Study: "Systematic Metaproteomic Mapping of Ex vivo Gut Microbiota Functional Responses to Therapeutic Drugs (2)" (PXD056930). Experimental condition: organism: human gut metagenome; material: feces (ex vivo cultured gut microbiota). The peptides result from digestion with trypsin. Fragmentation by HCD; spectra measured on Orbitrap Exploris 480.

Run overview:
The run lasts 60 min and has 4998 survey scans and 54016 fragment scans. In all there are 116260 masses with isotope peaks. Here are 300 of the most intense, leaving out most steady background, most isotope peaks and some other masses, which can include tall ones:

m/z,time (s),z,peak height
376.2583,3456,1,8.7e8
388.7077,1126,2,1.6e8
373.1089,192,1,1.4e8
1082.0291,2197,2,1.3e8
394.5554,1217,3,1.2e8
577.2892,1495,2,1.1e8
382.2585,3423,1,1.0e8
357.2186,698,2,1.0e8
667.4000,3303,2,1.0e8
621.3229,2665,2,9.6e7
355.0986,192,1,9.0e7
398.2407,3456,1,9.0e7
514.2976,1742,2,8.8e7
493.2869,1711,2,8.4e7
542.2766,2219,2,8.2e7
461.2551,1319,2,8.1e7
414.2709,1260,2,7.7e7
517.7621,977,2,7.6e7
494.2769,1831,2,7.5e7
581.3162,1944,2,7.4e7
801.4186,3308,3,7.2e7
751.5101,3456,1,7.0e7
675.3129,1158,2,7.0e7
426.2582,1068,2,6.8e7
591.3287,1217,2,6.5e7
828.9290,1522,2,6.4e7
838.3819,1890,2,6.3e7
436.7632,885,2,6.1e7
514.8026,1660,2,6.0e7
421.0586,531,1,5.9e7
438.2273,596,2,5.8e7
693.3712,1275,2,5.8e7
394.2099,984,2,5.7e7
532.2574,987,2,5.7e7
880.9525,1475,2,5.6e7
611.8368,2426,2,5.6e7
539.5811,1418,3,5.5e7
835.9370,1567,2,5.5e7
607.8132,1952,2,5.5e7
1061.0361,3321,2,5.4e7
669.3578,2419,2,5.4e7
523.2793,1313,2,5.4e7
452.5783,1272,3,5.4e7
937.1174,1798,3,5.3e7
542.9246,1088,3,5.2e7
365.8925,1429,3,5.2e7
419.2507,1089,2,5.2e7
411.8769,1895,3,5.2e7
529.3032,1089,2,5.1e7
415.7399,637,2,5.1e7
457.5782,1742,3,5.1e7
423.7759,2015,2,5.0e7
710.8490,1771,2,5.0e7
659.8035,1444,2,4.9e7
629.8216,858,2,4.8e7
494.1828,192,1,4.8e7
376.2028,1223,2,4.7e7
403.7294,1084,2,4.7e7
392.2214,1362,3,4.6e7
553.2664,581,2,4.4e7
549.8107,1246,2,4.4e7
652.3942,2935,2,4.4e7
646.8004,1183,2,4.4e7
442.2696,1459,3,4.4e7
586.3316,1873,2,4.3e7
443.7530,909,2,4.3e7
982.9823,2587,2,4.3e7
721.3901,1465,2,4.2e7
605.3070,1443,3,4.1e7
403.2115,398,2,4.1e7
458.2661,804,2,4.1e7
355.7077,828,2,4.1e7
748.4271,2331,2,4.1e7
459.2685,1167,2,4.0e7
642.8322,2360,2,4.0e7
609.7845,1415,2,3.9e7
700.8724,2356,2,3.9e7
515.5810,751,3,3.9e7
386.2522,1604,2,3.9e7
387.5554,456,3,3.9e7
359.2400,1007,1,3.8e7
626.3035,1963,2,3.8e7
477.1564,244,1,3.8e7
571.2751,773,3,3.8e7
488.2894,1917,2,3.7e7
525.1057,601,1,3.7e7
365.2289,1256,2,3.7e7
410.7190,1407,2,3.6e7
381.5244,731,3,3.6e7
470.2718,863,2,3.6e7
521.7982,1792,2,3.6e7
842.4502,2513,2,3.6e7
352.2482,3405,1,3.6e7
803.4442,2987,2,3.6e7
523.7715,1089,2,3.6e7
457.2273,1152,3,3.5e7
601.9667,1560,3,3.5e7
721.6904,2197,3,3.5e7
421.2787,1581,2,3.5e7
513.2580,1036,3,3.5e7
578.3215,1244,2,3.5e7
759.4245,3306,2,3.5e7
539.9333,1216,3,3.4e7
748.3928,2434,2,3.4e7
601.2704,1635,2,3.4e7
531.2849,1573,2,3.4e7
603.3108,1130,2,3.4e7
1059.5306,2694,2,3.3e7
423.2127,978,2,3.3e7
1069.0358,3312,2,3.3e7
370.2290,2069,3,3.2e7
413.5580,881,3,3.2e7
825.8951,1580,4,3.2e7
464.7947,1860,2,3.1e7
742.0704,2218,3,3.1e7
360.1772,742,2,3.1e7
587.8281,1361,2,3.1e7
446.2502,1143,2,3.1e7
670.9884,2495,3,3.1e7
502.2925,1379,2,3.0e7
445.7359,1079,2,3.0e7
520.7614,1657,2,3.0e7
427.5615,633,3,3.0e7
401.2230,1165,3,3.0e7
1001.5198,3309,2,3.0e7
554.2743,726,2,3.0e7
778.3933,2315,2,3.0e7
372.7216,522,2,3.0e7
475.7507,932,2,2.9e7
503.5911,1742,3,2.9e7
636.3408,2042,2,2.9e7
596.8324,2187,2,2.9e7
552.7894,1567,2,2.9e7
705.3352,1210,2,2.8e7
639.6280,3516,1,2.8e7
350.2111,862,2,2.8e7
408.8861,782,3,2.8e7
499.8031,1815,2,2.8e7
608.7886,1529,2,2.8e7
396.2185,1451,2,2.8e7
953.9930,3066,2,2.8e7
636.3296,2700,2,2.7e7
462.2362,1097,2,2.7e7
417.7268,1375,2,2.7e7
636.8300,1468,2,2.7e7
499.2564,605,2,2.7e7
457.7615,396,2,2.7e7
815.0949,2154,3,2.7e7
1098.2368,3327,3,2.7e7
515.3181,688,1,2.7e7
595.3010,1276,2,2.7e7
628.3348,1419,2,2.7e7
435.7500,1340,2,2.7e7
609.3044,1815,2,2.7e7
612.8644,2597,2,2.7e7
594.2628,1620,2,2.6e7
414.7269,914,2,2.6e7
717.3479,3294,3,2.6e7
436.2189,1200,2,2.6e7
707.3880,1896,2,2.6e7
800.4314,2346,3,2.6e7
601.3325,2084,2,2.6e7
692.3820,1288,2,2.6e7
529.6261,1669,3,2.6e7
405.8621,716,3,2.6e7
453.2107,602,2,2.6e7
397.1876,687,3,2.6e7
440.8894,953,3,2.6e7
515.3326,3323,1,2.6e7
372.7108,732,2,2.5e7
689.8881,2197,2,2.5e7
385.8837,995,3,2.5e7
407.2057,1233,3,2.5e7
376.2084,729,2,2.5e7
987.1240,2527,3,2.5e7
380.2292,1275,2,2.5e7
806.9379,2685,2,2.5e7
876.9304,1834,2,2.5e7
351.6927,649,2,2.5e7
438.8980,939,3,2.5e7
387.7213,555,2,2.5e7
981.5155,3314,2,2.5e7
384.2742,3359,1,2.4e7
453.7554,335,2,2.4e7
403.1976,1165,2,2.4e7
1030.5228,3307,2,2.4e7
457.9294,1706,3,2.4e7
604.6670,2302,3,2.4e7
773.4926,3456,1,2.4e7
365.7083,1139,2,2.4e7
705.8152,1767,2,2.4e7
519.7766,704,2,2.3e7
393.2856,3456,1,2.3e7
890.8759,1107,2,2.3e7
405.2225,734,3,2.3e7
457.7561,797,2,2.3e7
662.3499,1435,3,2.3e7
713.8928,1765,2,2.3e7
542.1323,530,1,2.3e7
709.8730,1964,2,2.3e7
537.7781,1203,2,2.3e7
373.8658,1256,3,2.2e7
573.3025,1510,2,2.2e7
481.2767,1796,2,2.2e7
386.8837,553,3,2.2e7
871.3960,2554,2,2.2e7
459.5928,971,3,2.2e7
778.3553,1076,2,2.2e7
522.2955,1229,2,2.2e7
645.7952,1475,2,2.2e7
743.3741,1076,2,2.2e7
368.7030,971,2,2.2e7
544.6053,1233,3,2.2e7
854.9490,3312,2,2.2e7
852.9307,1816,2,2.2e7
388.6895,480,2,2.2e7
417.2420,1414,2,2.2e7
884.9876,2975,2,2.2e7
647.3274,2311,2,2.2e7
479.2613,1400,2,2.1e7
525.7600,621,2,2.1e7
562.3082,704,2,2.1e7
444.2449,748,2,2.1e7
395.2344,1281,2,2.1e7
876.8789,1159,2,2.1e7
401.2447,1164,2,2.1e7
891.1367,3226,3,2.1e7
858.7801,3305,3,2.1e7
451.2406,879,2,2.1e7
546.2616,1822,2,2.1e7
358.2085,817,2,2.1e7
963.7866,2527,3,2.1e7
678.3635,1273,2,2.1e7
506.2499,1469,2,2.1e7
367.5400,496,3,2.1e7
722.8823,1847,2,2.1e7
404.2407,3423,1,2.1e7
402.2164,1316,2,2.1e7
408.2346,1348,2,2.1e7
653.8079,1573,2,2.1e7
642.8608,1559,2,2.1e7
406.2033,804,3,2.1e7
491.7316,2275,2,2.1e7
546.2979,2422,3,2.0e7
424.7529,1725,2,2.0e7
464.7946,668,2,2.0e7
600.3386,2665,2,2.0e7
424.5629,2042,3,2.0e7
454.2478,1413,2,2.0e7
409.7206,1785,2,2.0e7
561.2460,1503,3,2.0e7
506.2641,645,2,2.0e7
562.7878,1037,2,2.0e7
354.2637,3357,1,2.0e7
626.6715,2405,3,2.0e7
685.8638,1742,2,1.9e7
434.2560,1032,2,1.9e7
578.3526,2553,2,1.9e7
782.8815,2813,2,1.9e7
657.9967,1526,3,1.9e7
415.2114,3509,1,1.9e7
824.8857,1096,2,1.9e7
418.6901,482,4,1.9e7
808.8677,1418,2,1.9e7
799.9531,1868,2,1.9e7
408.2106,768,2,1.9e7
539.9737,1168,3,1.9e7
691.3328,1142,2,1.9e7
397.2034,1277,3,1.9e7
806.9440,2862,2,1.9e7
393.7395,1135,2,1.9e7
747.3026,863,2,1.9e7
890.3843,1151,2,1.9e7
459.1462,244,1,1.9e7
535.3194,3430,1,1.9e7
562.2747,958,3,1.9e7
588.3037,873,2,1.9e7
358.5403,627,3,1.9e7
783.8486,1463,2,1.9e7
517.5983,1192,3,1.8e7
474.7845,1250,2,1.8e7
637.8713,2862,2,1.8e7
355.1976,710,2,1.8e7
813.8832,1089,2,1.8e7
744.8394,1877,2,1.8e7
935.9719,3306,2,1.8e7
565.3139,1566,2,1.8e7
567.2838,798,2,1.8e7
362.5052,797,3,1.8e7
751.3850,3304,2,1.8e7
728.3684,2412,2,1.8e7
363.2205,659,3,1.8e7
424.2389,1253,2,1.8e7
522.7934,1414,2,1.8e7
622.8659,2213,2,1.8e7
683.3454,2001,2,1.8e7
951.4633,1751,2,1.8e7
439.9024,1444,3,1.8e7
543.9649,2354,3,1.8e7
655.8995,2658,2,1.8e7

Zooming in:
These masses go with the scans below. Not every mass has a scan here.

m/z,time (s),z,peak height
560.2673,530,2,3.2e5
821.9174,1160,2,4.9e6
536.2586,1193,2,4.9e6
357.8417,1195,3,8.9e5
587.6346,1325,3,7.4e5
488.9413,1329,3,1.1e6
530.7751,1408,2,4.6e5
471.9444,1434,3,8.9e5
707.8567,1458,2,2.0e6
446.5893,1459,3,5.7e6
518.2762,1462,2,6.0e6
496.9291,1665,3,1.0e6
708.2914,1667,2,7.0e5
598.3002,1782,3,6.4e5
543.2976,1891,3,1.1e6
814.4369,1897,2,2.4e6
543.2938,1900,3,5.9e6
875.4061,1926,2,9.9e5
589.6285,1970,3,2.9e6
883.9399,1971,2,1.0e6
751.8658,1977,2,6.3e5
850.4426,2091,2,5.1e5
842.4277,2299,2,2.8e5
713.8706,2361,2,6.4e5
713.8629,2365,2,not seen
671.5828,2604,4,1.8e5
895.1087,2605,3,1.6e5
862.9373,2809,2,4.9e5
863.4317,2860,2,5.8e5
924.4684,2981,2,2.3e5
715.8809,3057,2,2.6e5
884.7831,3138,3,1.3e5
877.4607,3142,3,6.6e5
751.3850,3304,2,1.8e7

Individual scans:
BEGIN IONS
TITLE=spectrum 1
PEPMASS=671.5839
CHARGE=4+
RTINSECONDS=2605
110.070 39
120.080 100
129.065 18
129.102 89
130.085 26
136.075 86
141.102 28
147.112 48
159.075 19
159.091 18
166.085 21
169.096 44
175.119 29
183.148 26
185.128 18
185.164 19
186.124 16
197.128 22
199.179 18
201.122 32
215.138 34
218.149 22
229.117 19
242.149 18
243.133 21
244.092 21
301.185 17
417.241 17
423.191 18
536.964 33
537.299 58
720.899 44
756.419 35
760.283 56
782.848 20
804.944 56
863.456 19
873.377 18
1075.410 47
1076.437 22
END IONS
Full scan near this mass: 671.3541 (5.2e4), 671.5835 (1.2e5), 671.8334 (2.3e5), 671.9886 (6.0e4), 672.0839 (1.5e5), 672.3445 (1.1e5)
Leading candidate: TSDHGFDLSDPAVC(cam)DAVRPLIAQAK (prob. 0.90)
Peak labels: 120.08 F immonium, 129.10 y(1)-H2O, 537.30 y(15)+++ isotope, 760.28 b(7), 804.94 y(15)++, 147.11 y(1), 720.90 y(13)++, 169.10 PA internal, 110.07 H immonium, 756.42 y(14)++, 536.96 y(15)+++, 201.12 y(2)-NH3, 141.10 PA-CO internal, 130.09 y(1)-NH3, 218.15 y(2), 229.12 DL internal, 185.13 IA internal, 417.24 y(4)

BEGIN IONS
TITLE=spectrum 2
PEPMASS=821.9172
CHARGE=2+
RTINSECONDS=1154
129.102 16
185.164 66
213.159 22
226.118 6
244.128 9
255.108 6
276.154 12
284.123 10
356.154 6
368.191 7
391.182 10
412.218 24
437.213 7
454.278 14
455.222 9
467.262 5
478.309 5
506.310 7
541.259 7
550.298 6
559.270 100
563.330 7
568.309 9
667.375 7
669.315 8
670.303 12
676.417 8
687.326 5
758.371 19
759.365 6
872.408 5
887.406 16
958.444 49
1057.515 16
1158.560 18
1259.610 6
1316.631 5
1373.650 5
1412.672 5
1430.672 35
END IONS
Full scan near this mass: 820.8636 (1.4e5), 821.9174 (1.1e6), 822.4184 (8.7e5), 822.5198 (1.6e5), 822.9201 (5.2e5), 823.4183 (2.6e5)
Leading candidate: VLGGGTTVAEAQPADKE (prob. 0.99)
Peak labels: 559.27 y(5), 185.16 a(2), 958.44 y(9), 1430.67 y(15), 412.22 PADK internal, 213.16 b(2), 758.37 y(7), 1158.56 y(11), 1057.52 y(10), 887.41 y(8), 276.15 y(2), 670.30 y(6)-NH3, 284.12 PAD internal, 391.18 y(3), 568.31 b(7)-H2O, 244.13 DK internal, 669.32 y(6)-H2O, 541.26 y(5)-H2O, 368.19 AQPA internal, 667.38 b(8)-H2O, 1259.61 y(12), 226.12 QP internal, 467.26 b(6)-H2O, 687.33 y(6), 1412.67 y(15)-H2O, 1316.63 y(13), 1373.65 y(14)

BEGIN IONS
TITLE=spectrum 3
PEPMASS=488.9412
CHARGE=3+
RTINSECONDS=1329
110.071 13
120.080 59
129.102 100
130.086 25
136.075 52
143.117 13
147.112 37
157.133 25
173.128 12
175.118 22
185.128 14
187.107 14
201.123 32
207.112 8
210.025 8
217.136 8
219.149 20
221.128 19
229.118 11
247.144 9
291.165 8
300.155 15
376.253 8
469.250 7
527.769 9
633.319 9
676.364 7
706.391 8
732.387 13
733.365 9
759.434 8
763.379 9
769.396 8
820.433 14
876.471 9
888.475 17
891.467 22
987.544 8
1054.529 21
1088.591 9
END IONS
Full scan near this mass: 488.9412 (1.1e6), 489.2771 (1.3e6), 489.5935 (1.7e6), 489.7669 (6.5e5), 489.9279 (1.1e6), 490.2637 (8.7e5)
Leading candidate: KTFTVEEDRVLK (prob. 0.90)
Peak labels: 129.10 y(1)-H2O, 120.08 F immonium, 147.11 y(1), 130.09 y(1)-NH3, 888.48 y(7), 1088.59 y(9), 987.54 y(8), 759.43 y(6)
Probable second peptide in the scan: IADIYANC(cam)GITKK/3 at m/z 489.59, with 185.13 b(2), 300.16 b(3), 376.25 y(3), 706.39 y(6), 820.43 y(7), 891.47 y(8), 1054.53 y(9)

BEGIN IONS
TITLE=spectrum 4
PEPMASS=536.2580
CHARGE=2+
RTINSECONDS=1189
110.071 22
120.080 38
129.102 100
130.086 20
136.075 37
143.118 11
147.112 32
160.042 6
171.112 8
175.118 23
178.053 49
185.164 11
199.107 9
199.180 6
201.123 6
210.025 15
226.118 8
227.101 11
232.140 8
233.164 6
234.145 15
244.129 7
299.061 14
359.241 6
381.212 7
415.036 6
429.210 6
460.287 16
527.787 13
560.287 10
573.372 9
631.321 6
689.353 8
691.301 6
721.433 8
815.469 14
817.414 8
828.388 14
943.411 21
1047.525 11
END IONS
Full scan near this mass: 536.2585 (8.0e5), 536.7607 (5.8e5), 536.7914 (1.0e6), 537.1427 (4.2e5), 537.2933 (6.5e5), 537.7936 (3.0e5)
Leading candidate: KDGEFNFSK (prob. 0.99)
Peak labels: 129.10 y(1)-H2O, 120.08 F immonium, 147.11 y(1), 943.41 y(8), 130.09 y(1)-NH3, 234.15 y(2), 828.39 y(7), 227.10 b(2)-NH3, 226.12 b(2)-H2O, 244.13 b(2), 381.21 y(3), 691.30 b(6)

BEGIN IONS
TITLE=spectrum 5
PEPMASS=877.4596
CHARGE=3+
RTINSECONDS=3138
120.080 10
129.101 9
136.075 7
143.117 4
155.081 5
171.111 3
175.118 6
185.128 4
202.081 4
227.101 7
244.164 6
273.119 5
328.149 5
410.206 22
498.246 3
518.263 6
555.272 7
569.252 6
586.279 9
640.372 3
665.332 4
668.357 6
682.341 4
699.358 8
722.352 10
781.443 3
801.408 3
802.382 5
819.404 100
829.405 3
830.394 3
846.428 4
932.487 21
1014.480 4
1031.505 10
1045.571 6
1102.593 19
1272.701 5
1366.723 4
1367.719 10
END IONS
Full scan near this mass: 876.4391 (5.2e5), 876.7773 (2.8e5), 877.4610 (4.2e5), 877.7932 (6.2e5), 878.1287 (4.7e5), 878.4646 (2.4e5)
Leading candidate: IASENAIFGQPETGLGIIPGFGGTQR (prob. 0.99)
Peak labels: 819.40 y(8), 410.21 y(8)++, 932.49 y(9), 1102.59 y(11), 120.08 F immonium, 1031.51 b(10), 722.35 y(7), 586.28 b(6), 699.36 b(7), 227.10 PE internal, 555.27 PETGLG internal, 175.12 y(1), 518.26 y(5), 1045.57 y(10), 569.25 b(6)-NH3, 244.16 a(3), 155.08 PG internal, 802.38 y(8)-NH3, 328.15 PET internal, 1272.70 y(13), 1014.48 b(10)-NH3, 185.13 b(2), 682.34 b(7)-NH3, 665.33 y(6), 846.43 b(8), 143.12 GL-CO internal, 829.41 b(8)-NH3, 171.11 GL internal

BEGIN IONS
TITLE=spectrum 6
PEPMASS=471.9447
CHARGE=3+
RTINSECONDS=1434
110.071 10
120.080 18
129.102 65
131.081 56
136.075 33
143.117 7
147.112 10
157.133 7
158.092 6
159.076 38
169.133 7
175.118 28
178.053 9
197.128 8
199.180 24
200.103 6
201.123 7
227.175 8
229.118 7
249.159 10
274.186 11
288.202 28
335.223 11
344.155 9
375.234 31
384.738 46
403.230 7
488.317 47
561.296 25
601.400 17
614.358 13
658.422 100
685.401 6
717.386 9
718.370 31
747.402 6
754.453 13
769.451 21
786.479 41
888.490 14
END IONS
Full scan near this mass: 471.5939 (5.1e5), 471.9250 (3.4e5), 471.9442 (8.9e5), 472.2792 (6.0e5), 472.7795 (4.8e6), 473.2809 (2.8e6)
Leading candidate: KRIEGLGVSADLR (prob. 0.90)
Peak labels: 288.20 y(2), 175.12 y(1), 561.30 y(5), 754.45 b(7), 717.39 y(7), 403.23 y(3), 158.09 y(1)-NH3
Probable second peptide in the scan: SAQGILTVR/2 at m/z 472.78, with 159.08 b(2), 274.19 y(2), 344.16 b(4), 375.23 y(3), 488.32 y(4), 601.40 y(5), 658.42 y(6), 786.48 y(7)

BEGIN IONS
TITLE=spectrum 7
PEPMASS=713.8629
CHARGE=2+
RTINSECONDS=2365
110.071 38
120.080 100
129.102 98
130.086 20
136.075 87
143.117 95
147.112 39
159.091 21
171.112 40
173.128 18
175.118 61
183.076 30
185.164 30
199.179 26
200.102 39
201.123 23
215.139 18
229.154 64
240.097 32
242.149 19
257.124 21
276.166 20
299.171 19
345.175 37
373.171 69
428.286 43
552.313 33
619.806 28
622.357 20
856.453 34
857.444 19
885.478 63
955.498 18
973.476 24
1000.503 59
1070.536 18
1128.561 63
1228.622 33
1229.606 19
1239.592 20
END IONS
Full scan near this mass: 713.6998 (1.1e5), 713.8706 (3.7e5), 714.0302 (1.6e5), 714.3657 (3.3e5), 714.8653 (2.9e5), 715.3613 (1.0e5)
Leading candidate: GIQQDGLYYLTR (prob. 0.90)
Peak labels: 143.12 a(2), 136.08 Y immonium, 885.48 y(7), 1128.56 y(9), 175.12 y(1), 1000.50 y(8), 171.11 b(2), 552.31 y(4), 619.81 y(10)-H2O++, 1239.59 y(10)-NH3, 276.17 y(2), 299.17 b(3)

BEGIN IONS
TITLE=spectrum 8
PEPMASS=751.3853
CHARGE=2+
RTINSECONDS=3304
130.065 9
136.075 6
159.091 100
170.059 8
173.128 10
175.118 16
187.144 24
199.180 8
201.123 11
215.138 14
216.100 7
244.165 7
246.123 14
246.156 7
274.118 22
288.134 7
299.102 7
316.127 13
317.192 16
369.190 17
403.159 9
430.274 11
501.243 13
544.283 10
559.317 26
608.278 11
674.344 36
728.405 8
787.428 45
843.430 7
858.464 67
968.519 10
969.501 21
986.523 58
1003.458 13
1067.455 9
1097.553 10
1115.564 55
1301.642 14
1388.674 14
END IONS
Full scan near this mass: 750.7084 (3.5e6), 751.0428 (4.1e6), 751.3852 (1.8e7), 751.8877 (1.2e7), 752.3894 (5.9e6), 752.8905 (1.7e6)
Leading candidate: ISWEQALDEIAAR (prob. 0.99)
Peak labels: 159.09 W immonium, 858.46 y(8), 986.52 y(9), 1115.56 y(10), 787.43 y(7), 674.34 y(6), 559.32 y(5), 274.12 SW internal, 969.50 y(9)-NH3, 369.19 b(3)-H2O, 175.12 y(1), 317.19 y(3), 1388.67 y(12), 1301.64 y(11), 246.12 SW-CO internal, 316.13 WE internal, 430.27 y(4), 201.12 b(2), 173.13 a(2), 1097.55 y(10)-H2O, 968.52 y(9)-H2O, 403.16 SWE internal, 246.16 y(2), 288.13 WE-CO internal

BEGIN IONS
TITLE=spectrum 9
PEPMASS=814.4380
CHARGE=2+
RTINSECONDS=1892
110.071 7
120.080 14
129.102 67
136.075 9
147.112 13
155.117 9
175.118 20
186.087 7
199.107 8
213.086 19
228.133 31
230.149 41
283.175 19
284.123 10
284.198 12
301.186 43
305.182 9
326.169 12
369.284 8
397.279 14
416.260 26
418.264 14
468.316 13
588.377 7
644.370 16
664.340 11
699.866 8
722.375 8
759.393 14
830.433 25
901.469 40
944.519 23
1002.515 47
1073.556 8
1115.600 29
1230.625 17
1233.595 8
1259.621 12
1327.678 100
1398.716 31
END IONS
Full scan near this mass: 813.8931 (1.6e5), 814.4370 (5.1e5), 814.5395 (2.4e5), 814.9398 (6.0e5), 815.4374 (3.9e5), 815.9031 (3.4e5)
Leading candidate: TKAPDLTAADIDAAVR (prob. 0.99)
Peak labels: 1327.68 y(13), 1002.52 y(10), 301.19 b(3), 230.15 b(2), 901.47 y(9), 1398.72 y(14), 1115.60 y(11), 416.26 y(4), 830.43 y(8), 175.12 y(1), 213.09 PD internal, 283.18 b(3)-H2O, 1230.63 y(12), 644.37 y(6), 759.39 y(7), 326.17 PDL internal, 664.34 y(13)++, 284.12 APD internal, 699.87 y(14)++

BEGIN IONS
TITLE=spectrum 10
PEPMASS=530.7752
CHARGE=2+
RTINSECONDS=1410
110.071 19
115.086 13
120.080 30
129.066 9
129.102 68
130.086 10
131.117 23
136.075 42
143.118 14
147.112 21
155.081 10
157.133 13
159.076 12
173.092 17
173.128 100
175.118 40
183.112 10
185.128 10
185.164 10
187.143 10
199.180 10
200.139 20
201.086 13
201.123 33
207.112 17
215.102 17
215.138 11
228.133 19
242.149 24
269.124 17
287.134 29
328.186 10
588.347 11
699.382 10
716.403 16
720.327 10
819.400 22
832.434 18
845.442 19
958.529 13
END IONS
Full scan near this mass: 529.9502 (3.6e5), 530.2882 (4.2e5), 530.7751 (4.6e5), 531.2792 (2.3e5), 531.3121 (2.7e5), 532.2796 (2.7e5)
Leading candidate: LQVNLDC(cam)AK (prob. 0.90)
Peak labels: 129.10 y(1)-H2O, 201.12 y(2)-NH3, 242.15 b(2), 819.40 y(7), 147.11 y(1), 200.14 y(2)-H2O, 720.33 y(6), 130.09 y(1)-NH3

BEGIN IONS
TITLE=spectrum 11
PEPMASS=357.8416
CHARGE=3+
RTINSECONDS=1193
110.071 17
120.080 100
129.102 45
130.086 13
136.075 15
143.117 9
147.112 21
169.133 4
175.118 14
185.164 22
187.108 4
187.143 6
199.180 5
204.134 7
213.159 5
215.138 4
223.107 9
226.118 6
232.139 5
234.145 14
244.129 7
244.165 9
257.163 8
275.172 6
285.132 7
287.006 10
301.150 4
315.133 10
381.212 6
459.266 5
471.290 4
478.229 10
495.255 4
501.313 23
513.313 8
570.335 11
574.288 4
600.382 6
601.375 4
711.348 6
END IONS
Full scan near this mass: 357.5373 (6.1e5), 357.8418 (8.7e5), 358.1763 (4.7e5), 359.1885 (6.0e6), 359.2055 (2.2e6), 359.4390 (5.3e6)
Same neutral mass as scan 4, at another charge and at about the same time. Recurring here: that scan's b(2), y(1), y(2) and y(3).
Leading candidate: KDGEFNFSK (prob. 0.99)
Peak labels: 120.08 F immonium, 129.10 y(1)-H2O, 147.11 y(1), 234.15 y(2), 130.09 y(1)-NH3, 478.23 y(4)-NH3, 244.13 b(2), 226.12 b(2)-H2O, 381.21 y(3), 301.15 b(3), 495.26 y(4)

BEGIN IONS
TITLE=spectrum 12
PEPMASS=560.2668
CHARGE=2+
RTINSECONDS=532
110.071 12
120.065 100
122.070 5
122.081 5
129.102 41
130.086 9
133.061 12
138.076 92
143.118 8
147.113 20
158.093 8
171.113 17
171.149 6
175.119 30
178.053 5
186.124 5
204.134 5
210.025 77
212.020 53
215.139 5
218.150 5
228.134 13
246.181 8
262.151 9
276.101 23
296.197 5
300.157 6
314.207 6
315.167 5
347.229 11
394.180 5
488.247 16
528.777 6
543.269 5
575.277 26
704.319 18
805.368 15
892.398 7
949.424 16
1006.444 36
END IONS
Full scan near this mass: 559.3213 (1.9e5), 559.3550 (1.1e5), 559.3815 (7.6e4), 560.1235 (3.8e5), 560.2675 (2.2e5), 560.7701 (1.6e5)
Leading candidate: LGGSTESPESR (prob. 0.99)
Peak labels: 1006.44 y(10), 175.12 y(1), 575.28 y(5), 704.32 y(6), 171.11 b(2), 488.25 y(4), 949.42 y(9), 805.37 y(7), 228.13 b(3), 262.15 y(2), 143.12 a(2), 158.09 y(1)-NH3, 892.40 y(8), 394.18 y(7)-H2O++, 315.17 b(4)

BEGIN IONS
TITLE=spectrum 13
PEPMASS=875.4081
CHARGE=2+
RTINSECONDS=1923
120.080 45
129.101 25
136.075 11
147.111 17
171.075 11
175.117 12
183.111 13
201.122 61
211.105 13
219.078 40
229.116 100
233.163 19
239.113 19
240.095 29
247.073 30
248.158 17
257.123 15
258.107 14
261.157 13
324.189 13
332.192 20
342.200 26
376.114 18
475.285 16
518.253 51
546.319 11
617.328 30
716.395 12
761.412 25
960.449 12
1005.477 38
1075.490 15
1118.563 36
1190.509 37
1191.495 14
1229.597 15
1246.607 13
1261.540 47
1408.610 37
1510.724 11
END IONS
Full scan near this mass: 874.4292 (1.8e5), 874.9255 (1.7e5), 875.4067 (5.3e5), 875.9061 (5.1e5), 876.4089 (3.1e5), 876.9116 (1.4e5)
Leading candidate: DMEQQLEDGSAANLTK (prob. 0.90)
Peak labels: 219.08 a(2), 1005.48 y(10), 1118.56 y(11), 247.07 b(2), 761.41 y(8), 129.10 y(1)-H2O, 376.11 b(3), 147.11 y(1), 248.16 y(2), 475.29 y(4), 1229.60 y(12)-NH3, 257.12 AAN internal, 1246.61 y(12), 546.32 y(5)

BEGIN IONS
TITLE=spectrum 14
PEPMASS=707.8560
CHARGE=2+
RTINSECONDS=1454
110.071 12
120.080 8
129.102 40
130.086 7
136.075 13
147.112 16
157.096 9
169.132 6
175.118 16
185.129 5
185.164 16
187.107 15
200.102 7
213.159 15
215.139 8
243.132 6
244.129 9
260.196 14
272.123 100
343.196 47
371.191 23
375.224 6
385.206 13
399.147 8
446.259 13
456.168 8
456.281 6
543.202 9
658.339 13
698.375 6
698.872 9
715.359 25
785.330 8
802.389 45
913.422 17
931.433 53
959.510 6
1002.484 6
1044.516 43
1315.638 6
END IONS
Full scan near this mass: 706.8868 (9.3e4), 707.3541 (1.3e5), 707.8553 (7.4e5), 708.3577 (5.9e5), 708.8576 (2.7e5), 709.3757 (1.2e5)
Leading candidate: VGDVIESGPDADIK (prob. 0.99)
Peak labels: 272.12 b(3), 931.43 y(9), 343.20 a(4), 802.39 y(8), 1044.52 y(10), 129.10 a(2), 715.36 y(7), 371.19 b(4), 913.42 y(9)-H2O, 185.16 VI-CO internal, 147.11 y(1), 213.16 VI internal, 260.20 y(2), 446.26 y(4), 658.34 y(6), 385.21 GDVI internal, 157.10 b(2), 244.13 a(3), 399.15 PDAD internal, 215.14 IE-CO internal, 130.09 y(1)-NH3, 243.13 IE internal, 375.22 y(3), 1315.64 y(13)

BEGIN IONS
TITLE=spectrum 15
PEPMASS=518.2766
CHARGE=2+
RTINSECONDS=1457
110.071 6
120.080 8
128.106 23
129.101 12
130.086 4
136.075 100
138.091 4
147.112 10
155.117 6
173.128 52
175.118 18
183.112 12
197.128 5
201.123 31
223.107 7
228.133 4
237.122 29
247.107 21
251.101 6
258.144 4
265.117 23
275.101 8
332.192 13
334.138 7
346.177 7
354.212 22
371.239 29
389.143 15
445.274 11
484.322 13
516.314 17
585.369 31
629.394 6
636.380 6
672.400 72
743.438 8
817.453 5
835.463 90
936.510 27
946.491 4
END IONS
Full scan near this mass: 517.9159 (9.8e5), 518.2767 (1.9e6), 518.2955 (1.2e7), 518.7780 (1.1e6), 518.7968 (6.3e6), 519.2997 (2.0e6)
Leading candidate: EYNLALGQK (prob. 0.99)
Peak labels: 136.08 Y immonium, 265.12 a(2), 516.31 y(5), 389.14 b(3)-H2O, 332.19 y(3), 129.10 y(1)-H2O, 445.27 y(4), 147.11 y(1), 275.10 b(2)-H2O, 743.44 y(7), 629.39 y(6), 130.09 y(1)-NH3, 258.14 y(2)-NH3

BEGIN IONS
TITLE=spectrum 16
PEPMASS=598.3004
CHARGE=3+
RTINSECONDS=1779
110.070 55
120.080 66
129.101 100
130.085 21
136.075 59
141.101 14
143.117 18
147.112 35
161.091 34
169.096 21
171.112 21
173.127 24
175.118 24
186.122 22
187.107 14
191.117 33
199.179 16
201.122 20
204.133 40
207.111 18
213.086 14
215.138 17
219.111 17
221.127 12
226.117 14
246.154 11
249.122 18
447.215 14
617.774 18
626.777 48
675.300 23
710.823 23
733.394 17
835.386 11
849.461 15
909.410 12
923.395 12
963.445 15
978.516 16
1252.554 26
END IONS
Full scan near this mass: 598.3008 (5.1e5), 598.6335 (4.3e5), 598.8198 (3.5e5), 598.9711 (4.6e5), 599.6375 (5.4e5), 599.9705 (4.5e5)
Leading candidate: YEAHHGVEITDPAIVAA (prob. 0.85)
Peak labels: 136.08 Y immonium, 110.07 H immonium, 626.78 b(11)++, 161.09 y(2), 1252.55 b(11), 675.30 b(12)++, 710.82 b(13)++, 617.77 b(11)-H2O++, 923.40 b(8)

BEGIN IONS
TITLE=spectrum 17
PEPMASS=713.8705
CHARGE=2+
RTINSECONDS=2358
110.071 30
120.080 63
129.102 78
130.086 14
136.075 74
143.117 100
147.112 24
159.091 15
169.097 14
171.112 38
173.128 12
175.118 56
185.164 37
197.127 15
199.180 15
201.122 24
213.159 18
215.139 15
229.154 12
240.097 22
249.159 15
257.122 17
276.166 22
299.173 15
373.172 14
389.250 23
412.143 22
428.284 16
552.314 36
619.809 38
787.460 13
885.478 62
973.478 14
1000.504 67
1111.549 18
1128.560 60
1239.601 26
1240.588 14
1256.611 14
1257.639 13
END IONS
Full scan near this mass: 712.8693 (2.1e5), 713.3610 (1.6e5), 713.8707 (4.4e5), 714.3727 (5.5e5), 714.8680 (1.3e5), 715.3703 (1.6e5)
Same precursor as scan 7 and at about the same time. The peaks in common include that scan's b(2), b(3), y(1), y(2), y(4), y(7), y(8) and y(9).
Leading candidate: GIQQDGLYYLTR (prob. 0.99)
Peak labels: 143.12 a(2), 136.08 Y immonium, 1000.50 y(8), 885.48 y(7), 1128.56 y(9), 175.12 y(1), 171.11 b(2), 619.81 y(10)-H2O++, 552.31 y(4), 1239.60 y(10)-NH3, 389.25 y(3), 276.17 y(2), 1111.55 y(9)-NH3, 257.12 QQ internal, 299.17 b(3), 215.14 LT internal, 197.13 LT-H2O internal, 1256.61 y(10)

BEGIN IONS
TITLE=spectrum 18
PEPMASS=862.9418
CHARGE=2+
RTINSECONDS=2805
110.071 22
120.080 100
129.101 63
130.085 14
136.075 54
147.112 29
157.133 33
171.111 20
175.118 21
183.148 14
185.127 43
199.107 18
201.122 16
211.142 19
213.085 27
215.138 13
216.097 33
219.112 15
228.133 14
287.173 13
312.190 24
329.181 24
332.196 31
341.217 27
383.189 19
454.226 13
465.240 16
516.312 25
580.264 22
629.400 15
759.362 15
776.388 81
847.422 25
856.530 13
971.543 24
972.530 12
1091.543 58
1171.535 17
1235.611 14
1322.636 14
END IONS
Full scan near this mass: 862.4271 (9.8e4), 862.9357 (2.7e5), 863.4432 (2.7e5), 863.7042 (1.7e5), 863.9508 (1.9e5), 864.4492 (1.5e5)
Leading candidate: ALFASGSPFAPVDFNGK (prob. 0.90)
Peak labels: 120.08 F immonium, 776.39 y(7), 129.10 y(1)-H2O, 1091.54 y(10), 185.13 b(2), 157.13 a(2), 216.10 ASG internal, 332.20 b(3), 147.11 y(1), 847.42 y(8), 580.26 y(5), 383.19 APVD internal, 465.24 y(4), 759.36 y(7)-NH3, 219.11 FA internal, 1235.61 y(12), 130.09 y(1)-NH3, 1322.64 y(13)

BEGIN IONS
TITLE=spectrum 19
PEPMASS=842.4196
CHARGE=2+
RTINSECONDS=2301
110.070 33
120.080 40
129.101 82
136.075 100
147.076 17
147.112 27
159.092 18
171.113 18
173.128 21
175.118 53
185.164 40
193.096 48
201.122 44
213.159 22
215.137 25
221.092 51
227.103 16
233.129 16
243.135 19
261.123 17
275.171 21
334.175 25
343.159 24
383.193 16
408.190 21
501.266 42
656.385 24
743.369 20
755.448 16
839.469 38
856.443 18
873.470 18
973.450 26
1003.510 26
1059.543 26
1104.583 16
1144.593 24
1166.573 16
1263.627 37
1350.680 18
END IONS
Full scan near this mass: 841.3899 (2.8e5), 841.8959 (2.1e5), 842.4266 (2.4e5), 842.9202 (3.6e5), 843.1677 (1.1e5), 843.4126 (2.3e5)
Leading candidate: GYLSPYFINQPEKQ (prob. 0.99)
Peak labels: 136.08 Y immonium, 221.09 b(2), 193.10 a(2), 201.12 LS internal, 501.27 y(4), 120.08 F immonium, 1263.63 y(10), 1003.51 y(8), 334.18 b(3), 408.19 PYF internal, 173.13 LS-CO internal, 275.17 y(2), 743.37 y(6), 856.44 y(7), 1350.68 y(11), 147.08 y(1), 261.12 PY internal, 1166.57 y(9), 227.10 PE internal, 233.13 PY-CO internal

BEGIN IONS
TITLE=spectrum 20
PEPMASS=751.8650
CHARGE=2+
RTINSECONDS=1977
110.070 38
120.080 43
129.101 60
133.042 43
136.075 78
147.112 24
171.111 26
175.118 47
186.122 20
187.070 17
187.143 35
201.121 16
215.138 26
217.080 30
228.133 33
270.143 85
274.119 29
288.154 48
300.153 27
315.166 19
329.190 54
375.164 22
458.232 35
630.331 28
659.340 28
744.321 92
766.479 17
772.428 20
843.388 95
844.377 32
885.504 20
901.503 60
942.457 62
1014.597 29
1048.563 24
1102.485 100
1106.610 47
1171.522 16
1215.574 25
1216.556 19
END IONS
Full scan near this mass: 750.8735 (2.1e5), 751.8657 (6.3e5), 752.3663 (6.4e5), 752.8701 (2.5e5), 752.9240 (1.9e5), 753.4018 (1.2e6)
Leading candidate: SSLLC(cam)VVGNDEPGR (prob. 0.99)
Peak labels: 1102.49 y(10), 843.39 y(8), 744.32 y(7), 270.14 b(3)-H2O, 942.46 y(9), 329.19 y(3), 288.15 b(3), 175.12 y(1), 133.04 C(cam) immonium, 458.23 y(4), 274.12 LC(cam) internal, 1215.57 y(11), 201.12 SL internal

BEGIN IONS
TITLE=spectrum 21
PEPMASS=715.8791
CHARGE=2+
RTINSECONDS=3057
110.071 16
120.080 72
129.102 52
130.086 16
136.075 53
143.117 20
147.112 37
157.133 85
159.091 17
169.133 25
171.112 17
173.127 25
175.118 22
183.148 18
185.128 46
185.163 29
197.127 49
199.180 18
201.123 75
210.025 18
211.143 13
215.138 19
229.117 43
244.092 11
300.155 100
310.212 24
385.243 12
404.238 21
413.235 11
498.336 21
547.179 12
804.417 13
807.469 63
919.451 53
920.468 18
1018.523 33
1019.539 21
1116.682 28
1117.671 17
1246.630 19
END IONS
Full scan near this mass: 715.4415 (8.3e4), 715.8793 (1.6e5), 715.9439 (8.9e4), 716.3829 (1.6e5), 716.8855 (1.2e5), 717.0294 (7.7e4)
Leading candidate: AIDLVDEAC(cam)ALIK (prob. 0.99)
Peak labels: 300.16 b(3), 157.13 a(2), 919.45 y(8), 129.10 y(1)-H2O, 185.13 b(2), 147.11 y(1), 1018.52 y(9), 1246.63 y(11), 130.09 y(1)-NH3, 804.42 y(7), 385.24 a(4), 413.24 b(4)

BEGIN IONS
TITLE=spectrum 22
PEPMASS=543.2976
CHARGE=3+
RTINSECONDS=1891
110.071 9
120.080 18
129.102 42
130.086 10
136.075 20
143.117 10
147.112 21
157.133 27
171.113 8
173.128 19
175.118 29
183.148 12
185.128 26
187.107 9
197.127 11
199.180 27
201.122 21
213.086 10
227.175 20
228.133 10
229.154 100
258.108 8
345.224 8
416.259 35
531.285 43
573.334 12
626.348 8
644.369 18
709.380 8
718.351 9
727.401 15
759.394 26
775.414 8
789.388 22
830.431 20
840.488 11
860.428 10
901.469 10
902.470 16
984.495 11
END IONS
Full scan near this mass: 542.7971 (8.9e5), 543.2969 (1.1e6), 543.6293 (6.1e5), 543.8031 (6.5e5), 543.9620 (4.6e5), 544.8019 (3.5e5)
The same neutral mass as scan 9, at another charge and at about the same time. Recurring here: that scan's y(1), y(4), y(6), y(7), y(8) and y(9).
Leading candidate: TKAPDLTAADIDAAVR (prob. 0.90)
Peak labels: 531.29 y(5), 416.26 y(4), 175.12 y(1), 759.39 y(7), 830.43 y(8), 644.37 y(6), 727.40 b(7), 984.50 b(10), 901.47 y(9), 345.22 y(3), 626.35 b(6), 709.38 b(7)-H2O, 258.11 AAD internal

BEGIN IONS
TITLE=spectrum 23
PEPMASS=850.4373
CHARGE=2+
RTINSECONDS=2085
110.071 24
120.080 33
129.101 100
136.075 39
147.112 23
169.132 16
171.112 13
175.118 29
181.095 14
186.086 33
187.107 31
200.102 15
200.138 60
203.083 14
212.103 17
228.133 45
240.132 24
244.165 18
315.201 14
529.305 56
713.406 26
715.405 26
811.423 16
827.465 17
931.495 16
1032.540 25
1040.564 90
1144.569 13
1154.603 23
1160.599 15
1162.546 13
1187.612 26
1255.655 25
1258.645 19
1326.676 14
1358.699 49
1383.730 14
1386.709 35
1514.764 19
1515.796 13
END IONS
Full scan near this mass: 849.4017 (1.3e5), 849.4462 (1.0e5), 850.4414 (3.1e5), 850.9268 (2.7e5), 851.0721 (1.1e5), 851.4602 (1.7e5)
Leading candidate: NINPTQTSAWQALQK (prob. 0.90)
Peak labels: 129.10 y(1)-H2O, 200.14 a(2), 1358.70 y(12), 228.13 b(2), 1032.54 y(9), 147.11 y(1), 931.50 y(8), 1160.60 y(10)
Probable second peptide in the scan: GQMGATNPLDSVPGSIR/2 at m/z 850.43, with 175.12 y(1), 186.09 b(2), 529.31 y(5), 715.41 y(7), 1040.56 y(10), 1154.60 y(11), 1255.66 y(12), 1514.76 y(15)

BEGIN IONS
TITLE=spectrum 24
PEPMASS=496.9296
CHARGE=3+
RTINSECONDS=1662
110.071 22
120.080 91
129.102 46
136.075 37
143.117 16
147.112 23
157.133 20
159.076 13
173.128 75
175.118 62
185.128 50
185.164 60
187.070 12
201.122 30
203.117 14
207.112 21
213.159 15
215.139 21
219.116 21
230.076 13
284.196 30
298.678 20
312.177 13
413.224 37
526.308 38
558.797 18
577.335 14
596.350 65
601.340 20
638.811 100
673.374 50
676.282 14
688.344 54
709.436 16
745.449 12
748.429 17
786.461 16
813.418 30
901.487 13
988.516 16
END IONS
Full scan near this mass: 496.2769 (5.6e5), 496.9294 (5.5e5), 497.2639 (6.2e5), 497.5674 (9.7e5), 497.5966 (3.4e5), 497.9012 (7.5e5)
Leading candidate: no confident match
Some peaks fit a peptide that may have been co-isolated: NDDGTSDIFLTHR/3 at m/z 497.57, with 175.12 y(1), 230.08 b(2), 312.18 y(2), 413.22 y(3), 526.31 y(4), 673.37 y(5), 786.46 y(6), 901.49 y(7), 988.52 y(8)

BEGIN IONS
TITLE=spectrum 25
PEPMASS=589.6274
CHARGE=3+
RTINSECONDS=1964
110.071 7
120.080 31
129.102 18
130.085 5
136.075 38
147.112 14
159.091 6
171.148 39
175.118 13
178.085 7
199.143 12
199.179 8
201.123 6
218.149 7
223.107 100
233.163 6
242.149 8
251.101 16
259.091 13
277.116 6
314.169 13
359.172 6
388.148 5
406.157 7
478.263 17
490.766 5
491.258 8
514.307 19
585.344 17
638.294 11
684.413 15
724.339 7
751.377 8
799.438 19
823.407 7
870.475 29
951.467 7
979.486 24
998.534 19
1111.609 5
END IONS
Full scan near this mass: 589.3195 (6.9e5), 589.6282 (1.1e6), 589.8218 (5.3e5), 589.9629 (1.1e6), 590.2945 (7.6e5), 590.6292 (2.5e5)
Leading candidate: SYEEFLQADVAPNKR (prob. 0.99)
Peak labels: 223.11 a(2), 136.08 Y immonium, 120.08 F immonium, 870.48 y(8), 514.31 y(4), 998.53 y(9), 799.44 y(7), 585.34 y(5), 251.10 b(2), 684.41 y(6), 259.09 EE internal, 175.12 y(1), 242.15 LQ internal, 491.26 y(9)-NH3++, 406.16 EEF internal, 277.12 EF internal, 490.77 y(9)-H2O++, 388.15 EEF-H2O internal, 1111.61 y(10)

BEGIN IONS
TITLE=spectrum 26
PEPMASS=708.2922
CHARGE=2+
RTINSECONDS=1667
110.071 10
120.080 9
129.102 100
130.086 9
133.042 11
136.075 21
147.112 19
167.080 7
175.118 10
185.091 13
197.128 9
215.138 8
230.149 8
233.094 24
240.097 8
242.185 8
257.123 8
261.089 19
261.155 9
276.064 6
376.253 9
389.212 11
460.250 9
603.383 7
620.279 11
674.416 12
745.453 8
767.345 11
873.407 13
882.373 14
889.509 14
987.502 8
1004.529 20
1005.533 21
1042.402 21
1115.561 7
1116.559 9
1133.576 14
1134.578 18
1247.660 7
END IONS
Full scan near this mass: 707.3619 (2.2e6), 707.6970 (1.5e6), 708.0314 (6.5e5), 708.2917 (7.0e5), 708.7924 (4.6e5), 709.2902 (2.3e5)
Leading candidate: EMIC(cam)DFC(cam)AGAGGK (prob. 0.99)
Peak labels: 129.10 y(1)-H2O, 233.09 a(2), 1042.40 y(10), 261.09 b(2), 147.11 y(1), 882.37 y(9), 389.21 y(5), 767.35 y(8), 620.28 y(7), 133.04 C(cam) immonium, 130.09 y(1)-NH3, 120.08 F immonium, 460.25 y(6), 261.16 y(3), 257.12 AGAG internal
Probable second peptide in the scan: LKDMEQQLEDGSAANLTKK/3 at m/z 707.03, with 242.19 b(2), 376.25 y(3), 603.38 y(5), 674.42 y(6), 745.45 y(7), 873.41 b(7), 889.51 y(9), 1004.53 y(10), 1133.58 y(11)

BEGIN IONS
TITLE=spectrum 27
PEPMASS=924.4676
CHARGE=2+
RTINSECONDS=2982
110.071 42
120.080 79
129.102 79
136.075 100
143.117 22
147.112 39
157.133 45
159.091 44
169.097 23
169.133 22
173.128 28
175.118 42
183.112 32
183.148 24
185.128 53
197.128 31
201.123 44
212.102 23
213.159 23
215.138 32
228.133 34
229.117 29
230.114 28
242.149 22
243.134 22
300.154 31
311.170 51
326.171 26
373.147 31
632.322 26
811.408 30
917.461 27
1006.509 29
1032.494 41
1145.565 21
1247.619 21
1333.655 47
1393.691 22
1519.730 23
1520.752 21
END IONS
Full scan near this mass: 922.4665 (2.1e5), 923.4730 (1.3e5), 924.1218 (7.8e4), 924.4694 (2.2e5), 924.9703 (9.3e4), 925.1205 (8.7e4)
Leading candidate: VTQWSTLDWVEEVQK (prob. 0.99)
Peak labels: 129.10 y(1)-H2O, 311.17 b(3)-H2O, 1333.66 y(11), 201.12 b(2), 159.09 W immonium, 1032.49 y(8), 147.11 y(1), 183.11 b(2)-H2O, 173.13 a(2), 917.46 y(7), 632.32 y(5), 1519.73 y(12), 1145.57 y(9)

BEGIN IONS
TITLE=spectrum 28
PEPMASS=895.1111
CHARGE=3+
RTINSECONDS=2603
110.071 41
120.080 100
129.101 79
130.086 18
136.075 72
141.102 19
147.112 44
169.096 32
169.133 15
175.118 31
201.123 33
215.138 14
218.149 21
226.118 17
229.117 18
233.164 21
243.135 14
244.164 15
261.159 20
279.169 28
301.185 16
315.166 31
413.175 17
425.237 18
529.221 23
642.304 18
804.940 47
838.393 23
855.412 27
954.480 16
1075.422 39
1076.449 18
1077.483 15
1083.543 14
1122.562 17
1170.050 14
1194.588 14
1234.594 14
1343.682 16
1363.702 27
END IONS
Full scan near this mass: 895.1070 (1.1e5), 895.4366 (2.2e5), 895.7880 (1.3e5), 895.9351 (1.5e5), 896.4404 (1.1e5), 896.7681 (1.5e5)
The same neutral mass as scan 1, at another charge and at about the same time. Shared peaks include scan 1's y(1), y(2) and y(15)++.
Leading candidate: TSDHGFDLSDPAVC(cam)DAVRPLIAQAK (prob. 0.60)
Peak labels: 120.08 F immonium, 129.10 y(1)-H2O, 804.94 y(15)++, 147.11 y(1), 110.07 H immonium, 1075.42 b(10), 201.12 y(2)-NH3, 529.22 b(10)-H2O++, 218.15 y(2), 130.09 y(1)-NH3, 1077.48 b(20)++

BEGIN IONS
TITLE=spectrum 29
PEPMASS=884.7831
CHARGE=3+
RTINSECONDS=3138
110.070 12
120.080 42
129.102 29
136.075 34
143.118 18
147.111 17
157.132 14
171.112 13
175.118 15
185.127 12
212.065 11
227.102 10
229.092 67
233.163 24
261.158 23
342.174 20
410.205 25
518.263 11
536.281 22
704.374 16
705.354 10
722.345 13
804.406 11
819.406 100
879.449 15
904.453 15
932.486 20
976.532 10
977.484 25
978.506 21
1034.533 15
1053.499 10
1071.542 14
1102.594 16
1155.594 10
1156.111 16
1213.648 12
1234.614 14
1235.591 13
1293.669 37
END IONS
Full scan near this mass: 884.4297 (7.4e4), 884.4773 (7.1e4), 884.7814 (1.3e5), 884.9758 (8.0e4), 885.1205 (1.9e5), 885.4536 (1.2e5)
Leading candidate: IASENAIFGQPETGLGIIPGFGGTQR, carrying a sodium ion in place of a proton (+21.982 Da) at an undetermined site (prob. 0.40)
Peak labels: 819.41 y(8), 120.08 F immonium, 977.48 y(19)++, 410.21 y(8)++, 932.49 y(9), 1102.59 y(11), 175.12 y(1), 157.13 a(2), 1234.61 y(24)++, 722.35 y(7), 185.13 b(2), 518.26 y(5)

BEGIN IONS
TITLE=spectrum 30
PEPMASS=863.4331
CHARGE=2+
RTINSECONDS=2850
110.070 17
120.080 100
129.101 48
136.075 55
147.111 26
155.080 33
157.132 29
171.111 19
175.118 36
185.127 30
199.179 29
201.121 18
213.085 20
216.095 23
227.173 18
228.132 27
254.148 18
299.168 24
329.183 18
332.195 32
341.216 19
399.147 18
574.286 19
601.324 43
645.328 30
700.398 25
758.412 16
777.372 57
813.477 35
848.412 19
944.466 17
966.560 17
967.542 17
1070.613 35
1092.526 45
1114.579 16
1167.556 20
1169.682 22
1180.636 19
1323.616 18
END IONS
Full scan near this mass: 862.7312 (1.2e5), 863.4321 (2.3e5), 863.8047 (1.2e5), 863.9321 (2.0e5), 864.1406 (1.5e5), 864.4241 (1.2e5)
Compared with scan 18, the neutral mass is about 0.98 Da heavier. Shared peaks include that scan's b(2), b(3) and y(1). Shifted by that mass: scan 18's y(7) to 777.37, y(8) to 848.41, y(10) to 1092.53, y(13) to 1323.62.
Leading candidate: ALFASGSPFAPVDFN(deam)GK (prob. 0.70)
Peak labels: 120.08 F immonium, 777.37 y(7), 129.10 y(1)-H2O, 1092.53 y(10), 332.20 b(3), 185.13 b(2), 157.13 a(2), 147.11 y(1), 216.10 ASG internal, 848.41 y(8), 1323.62 y(13)

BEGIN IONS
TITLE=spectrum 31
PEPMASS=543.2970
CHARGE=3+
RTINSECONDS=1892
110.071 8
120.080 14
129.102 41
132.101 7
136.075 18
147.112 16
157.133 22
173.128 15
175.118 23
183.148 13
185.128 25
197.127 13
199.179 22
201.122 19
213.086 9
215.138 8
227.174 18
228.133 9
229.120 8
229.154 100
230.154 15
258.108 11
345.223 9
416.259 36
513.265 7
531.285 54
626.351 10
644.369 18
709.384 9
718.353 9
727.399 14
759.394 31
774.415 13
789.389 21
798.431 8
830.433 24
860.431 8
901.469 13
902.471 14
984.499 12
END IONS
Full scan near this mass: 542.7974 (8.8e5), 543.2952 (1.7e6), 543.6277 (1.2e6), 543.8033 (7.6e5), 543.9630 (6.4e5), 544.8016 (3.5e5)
Same precursor as scan 22 and at about the same time. The peaks in common include that scan's y(1), y(3), y(4), y(5), y(6), y(7), y(8) and y(9).
Leading candidate: TKAPDLTAADIDAAVR (prob. 0.90)
Peak labels: 531.29 y(5), 416.26 y(4), 759.39 y(7), 830.43 y(8), 175.12 y(1), 644.37 y(6), 902.47 y(9) isotope, 727.40 b(7), 901.47 y(9), 984.50 b(10), 258.11 AAD internal, 626.35 b(6), 345.22 y(3), 709.38 b(7)-H2O, 798.43 b(8), 513.27 b(5)

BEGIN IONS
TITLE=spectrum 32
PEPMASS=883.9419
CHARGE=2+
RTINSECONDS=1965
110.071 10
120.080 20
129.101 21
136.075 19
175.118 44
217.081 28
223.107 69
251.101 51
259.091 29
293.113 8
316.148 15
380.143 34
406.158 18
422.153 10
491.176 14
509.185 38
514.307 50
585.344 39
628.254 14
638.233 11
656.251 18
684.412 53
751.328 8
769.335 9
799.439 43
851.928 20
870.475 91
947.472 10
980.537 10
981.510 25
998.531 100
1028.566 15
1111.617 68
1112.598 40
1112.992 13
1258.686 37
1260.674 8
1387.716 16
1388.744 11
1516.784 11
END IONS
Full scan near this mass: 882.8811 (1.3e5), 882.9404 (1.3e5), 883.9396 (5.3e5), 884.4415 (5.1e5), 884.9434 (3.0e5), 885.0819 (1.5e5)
Same neutral mass as scan 25, at another charge and at about the same time. The peaks in common include that scan's y(1), y(4), y(5), y(6), y(7), y(8), y(9) and y(10).
Leading candidate: SYEEFLQADVAPNKR (prob. 0.99)
Peak labels: 998.53 y(9), 870.48 y(8), 223.11 a(2), 1111.62 y(10), 684.41 y(6), 251.10 b(2), 514.31 y(4), 175.12 y(1), 799.44 y(7), 585.34 y(5), 509.19 b(4), 1258.69 y(11), 380.14 b(3), 259.09 EE internal, 981.51 y(9)-NH3, 120.08 F immonium, 136.08 Y immonium, 406.16 EEF internal, 656.25 b(5), 1387.72 y(12), 628.25 a(5), 491.18 b(4)-H2O, 422.15 YEE internal, 769.34 b(6), 293.11 YE internal, 751.33 b(6)-H2O

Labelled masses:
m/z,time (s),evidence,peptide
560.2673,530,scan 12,LGGSTESPESR
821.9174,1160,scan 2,VLGGGTTVAEAQPADKE
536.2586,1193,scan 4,KDGEFNFSK
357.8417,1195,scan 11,KDGEFNFSK
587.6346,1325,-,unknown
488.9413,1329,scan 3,KTFTVEEDRVLK
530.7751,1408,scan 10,LQVNLDC(cam)AK
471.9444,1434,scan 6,KRIEGLGVSADLR
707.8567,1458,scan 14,VGDVIESGPDADIK
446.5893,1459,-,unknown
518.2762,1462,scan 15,EYNLALGQK
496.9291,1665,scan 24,unknown
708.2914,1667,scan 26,EMIC(cam)DFC(cam)AGAGGK
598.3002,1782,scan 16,YEAHHGVEITDPAIVAA
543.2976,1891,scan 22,TKAPDLTAADIDAAVR
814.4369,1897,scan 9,TKAPDLTAADIDAAVR
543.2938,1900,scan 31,TKAPDLTAADIDAAVR
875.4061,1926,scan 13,DMEQQLEDGSAANLTK
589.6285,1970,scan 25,SYEEFLQADVAPNKR
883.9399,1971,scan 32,SYEEFLQADVAPNKR
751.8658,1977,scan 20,SSLLC(cam)VVGNDEPGR
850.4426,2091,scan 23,NINPTQTSAWQALQK
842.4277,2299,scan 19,GYLSPYFINQPEKQ
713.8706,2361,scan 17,GIQQDGLYYLTR
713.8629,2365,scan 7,GIQQDGLYYLTR
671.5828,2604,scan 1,TSDHGFDLSDPAVC(cam)DAVRPLIAQAK
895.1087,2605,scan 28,TSDHGFDLSDPAVC(cam)DAVRPLIAQAK (uncertain)
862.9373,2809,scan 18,ALFASGSPFAPVDFNGK
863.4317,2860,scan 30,ALFASGSPFAPVDFN(deam)GK (uncertain)
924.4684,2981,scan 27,VTQWSTLDWVEEVQK
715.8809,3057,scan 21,AIDLVDEAC(cam)ALIK
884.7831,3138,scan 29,"IASENAIFGQPETGLGIIPGFGGTQR, carrying a sodium ion in place of a proton (+21.982 Da) at an undetermined site (only a guess)"
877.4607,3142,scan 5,IASENAIFGQPETGLGIIPGFGGTQR
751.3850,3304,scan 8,ISWEQALDEIAAR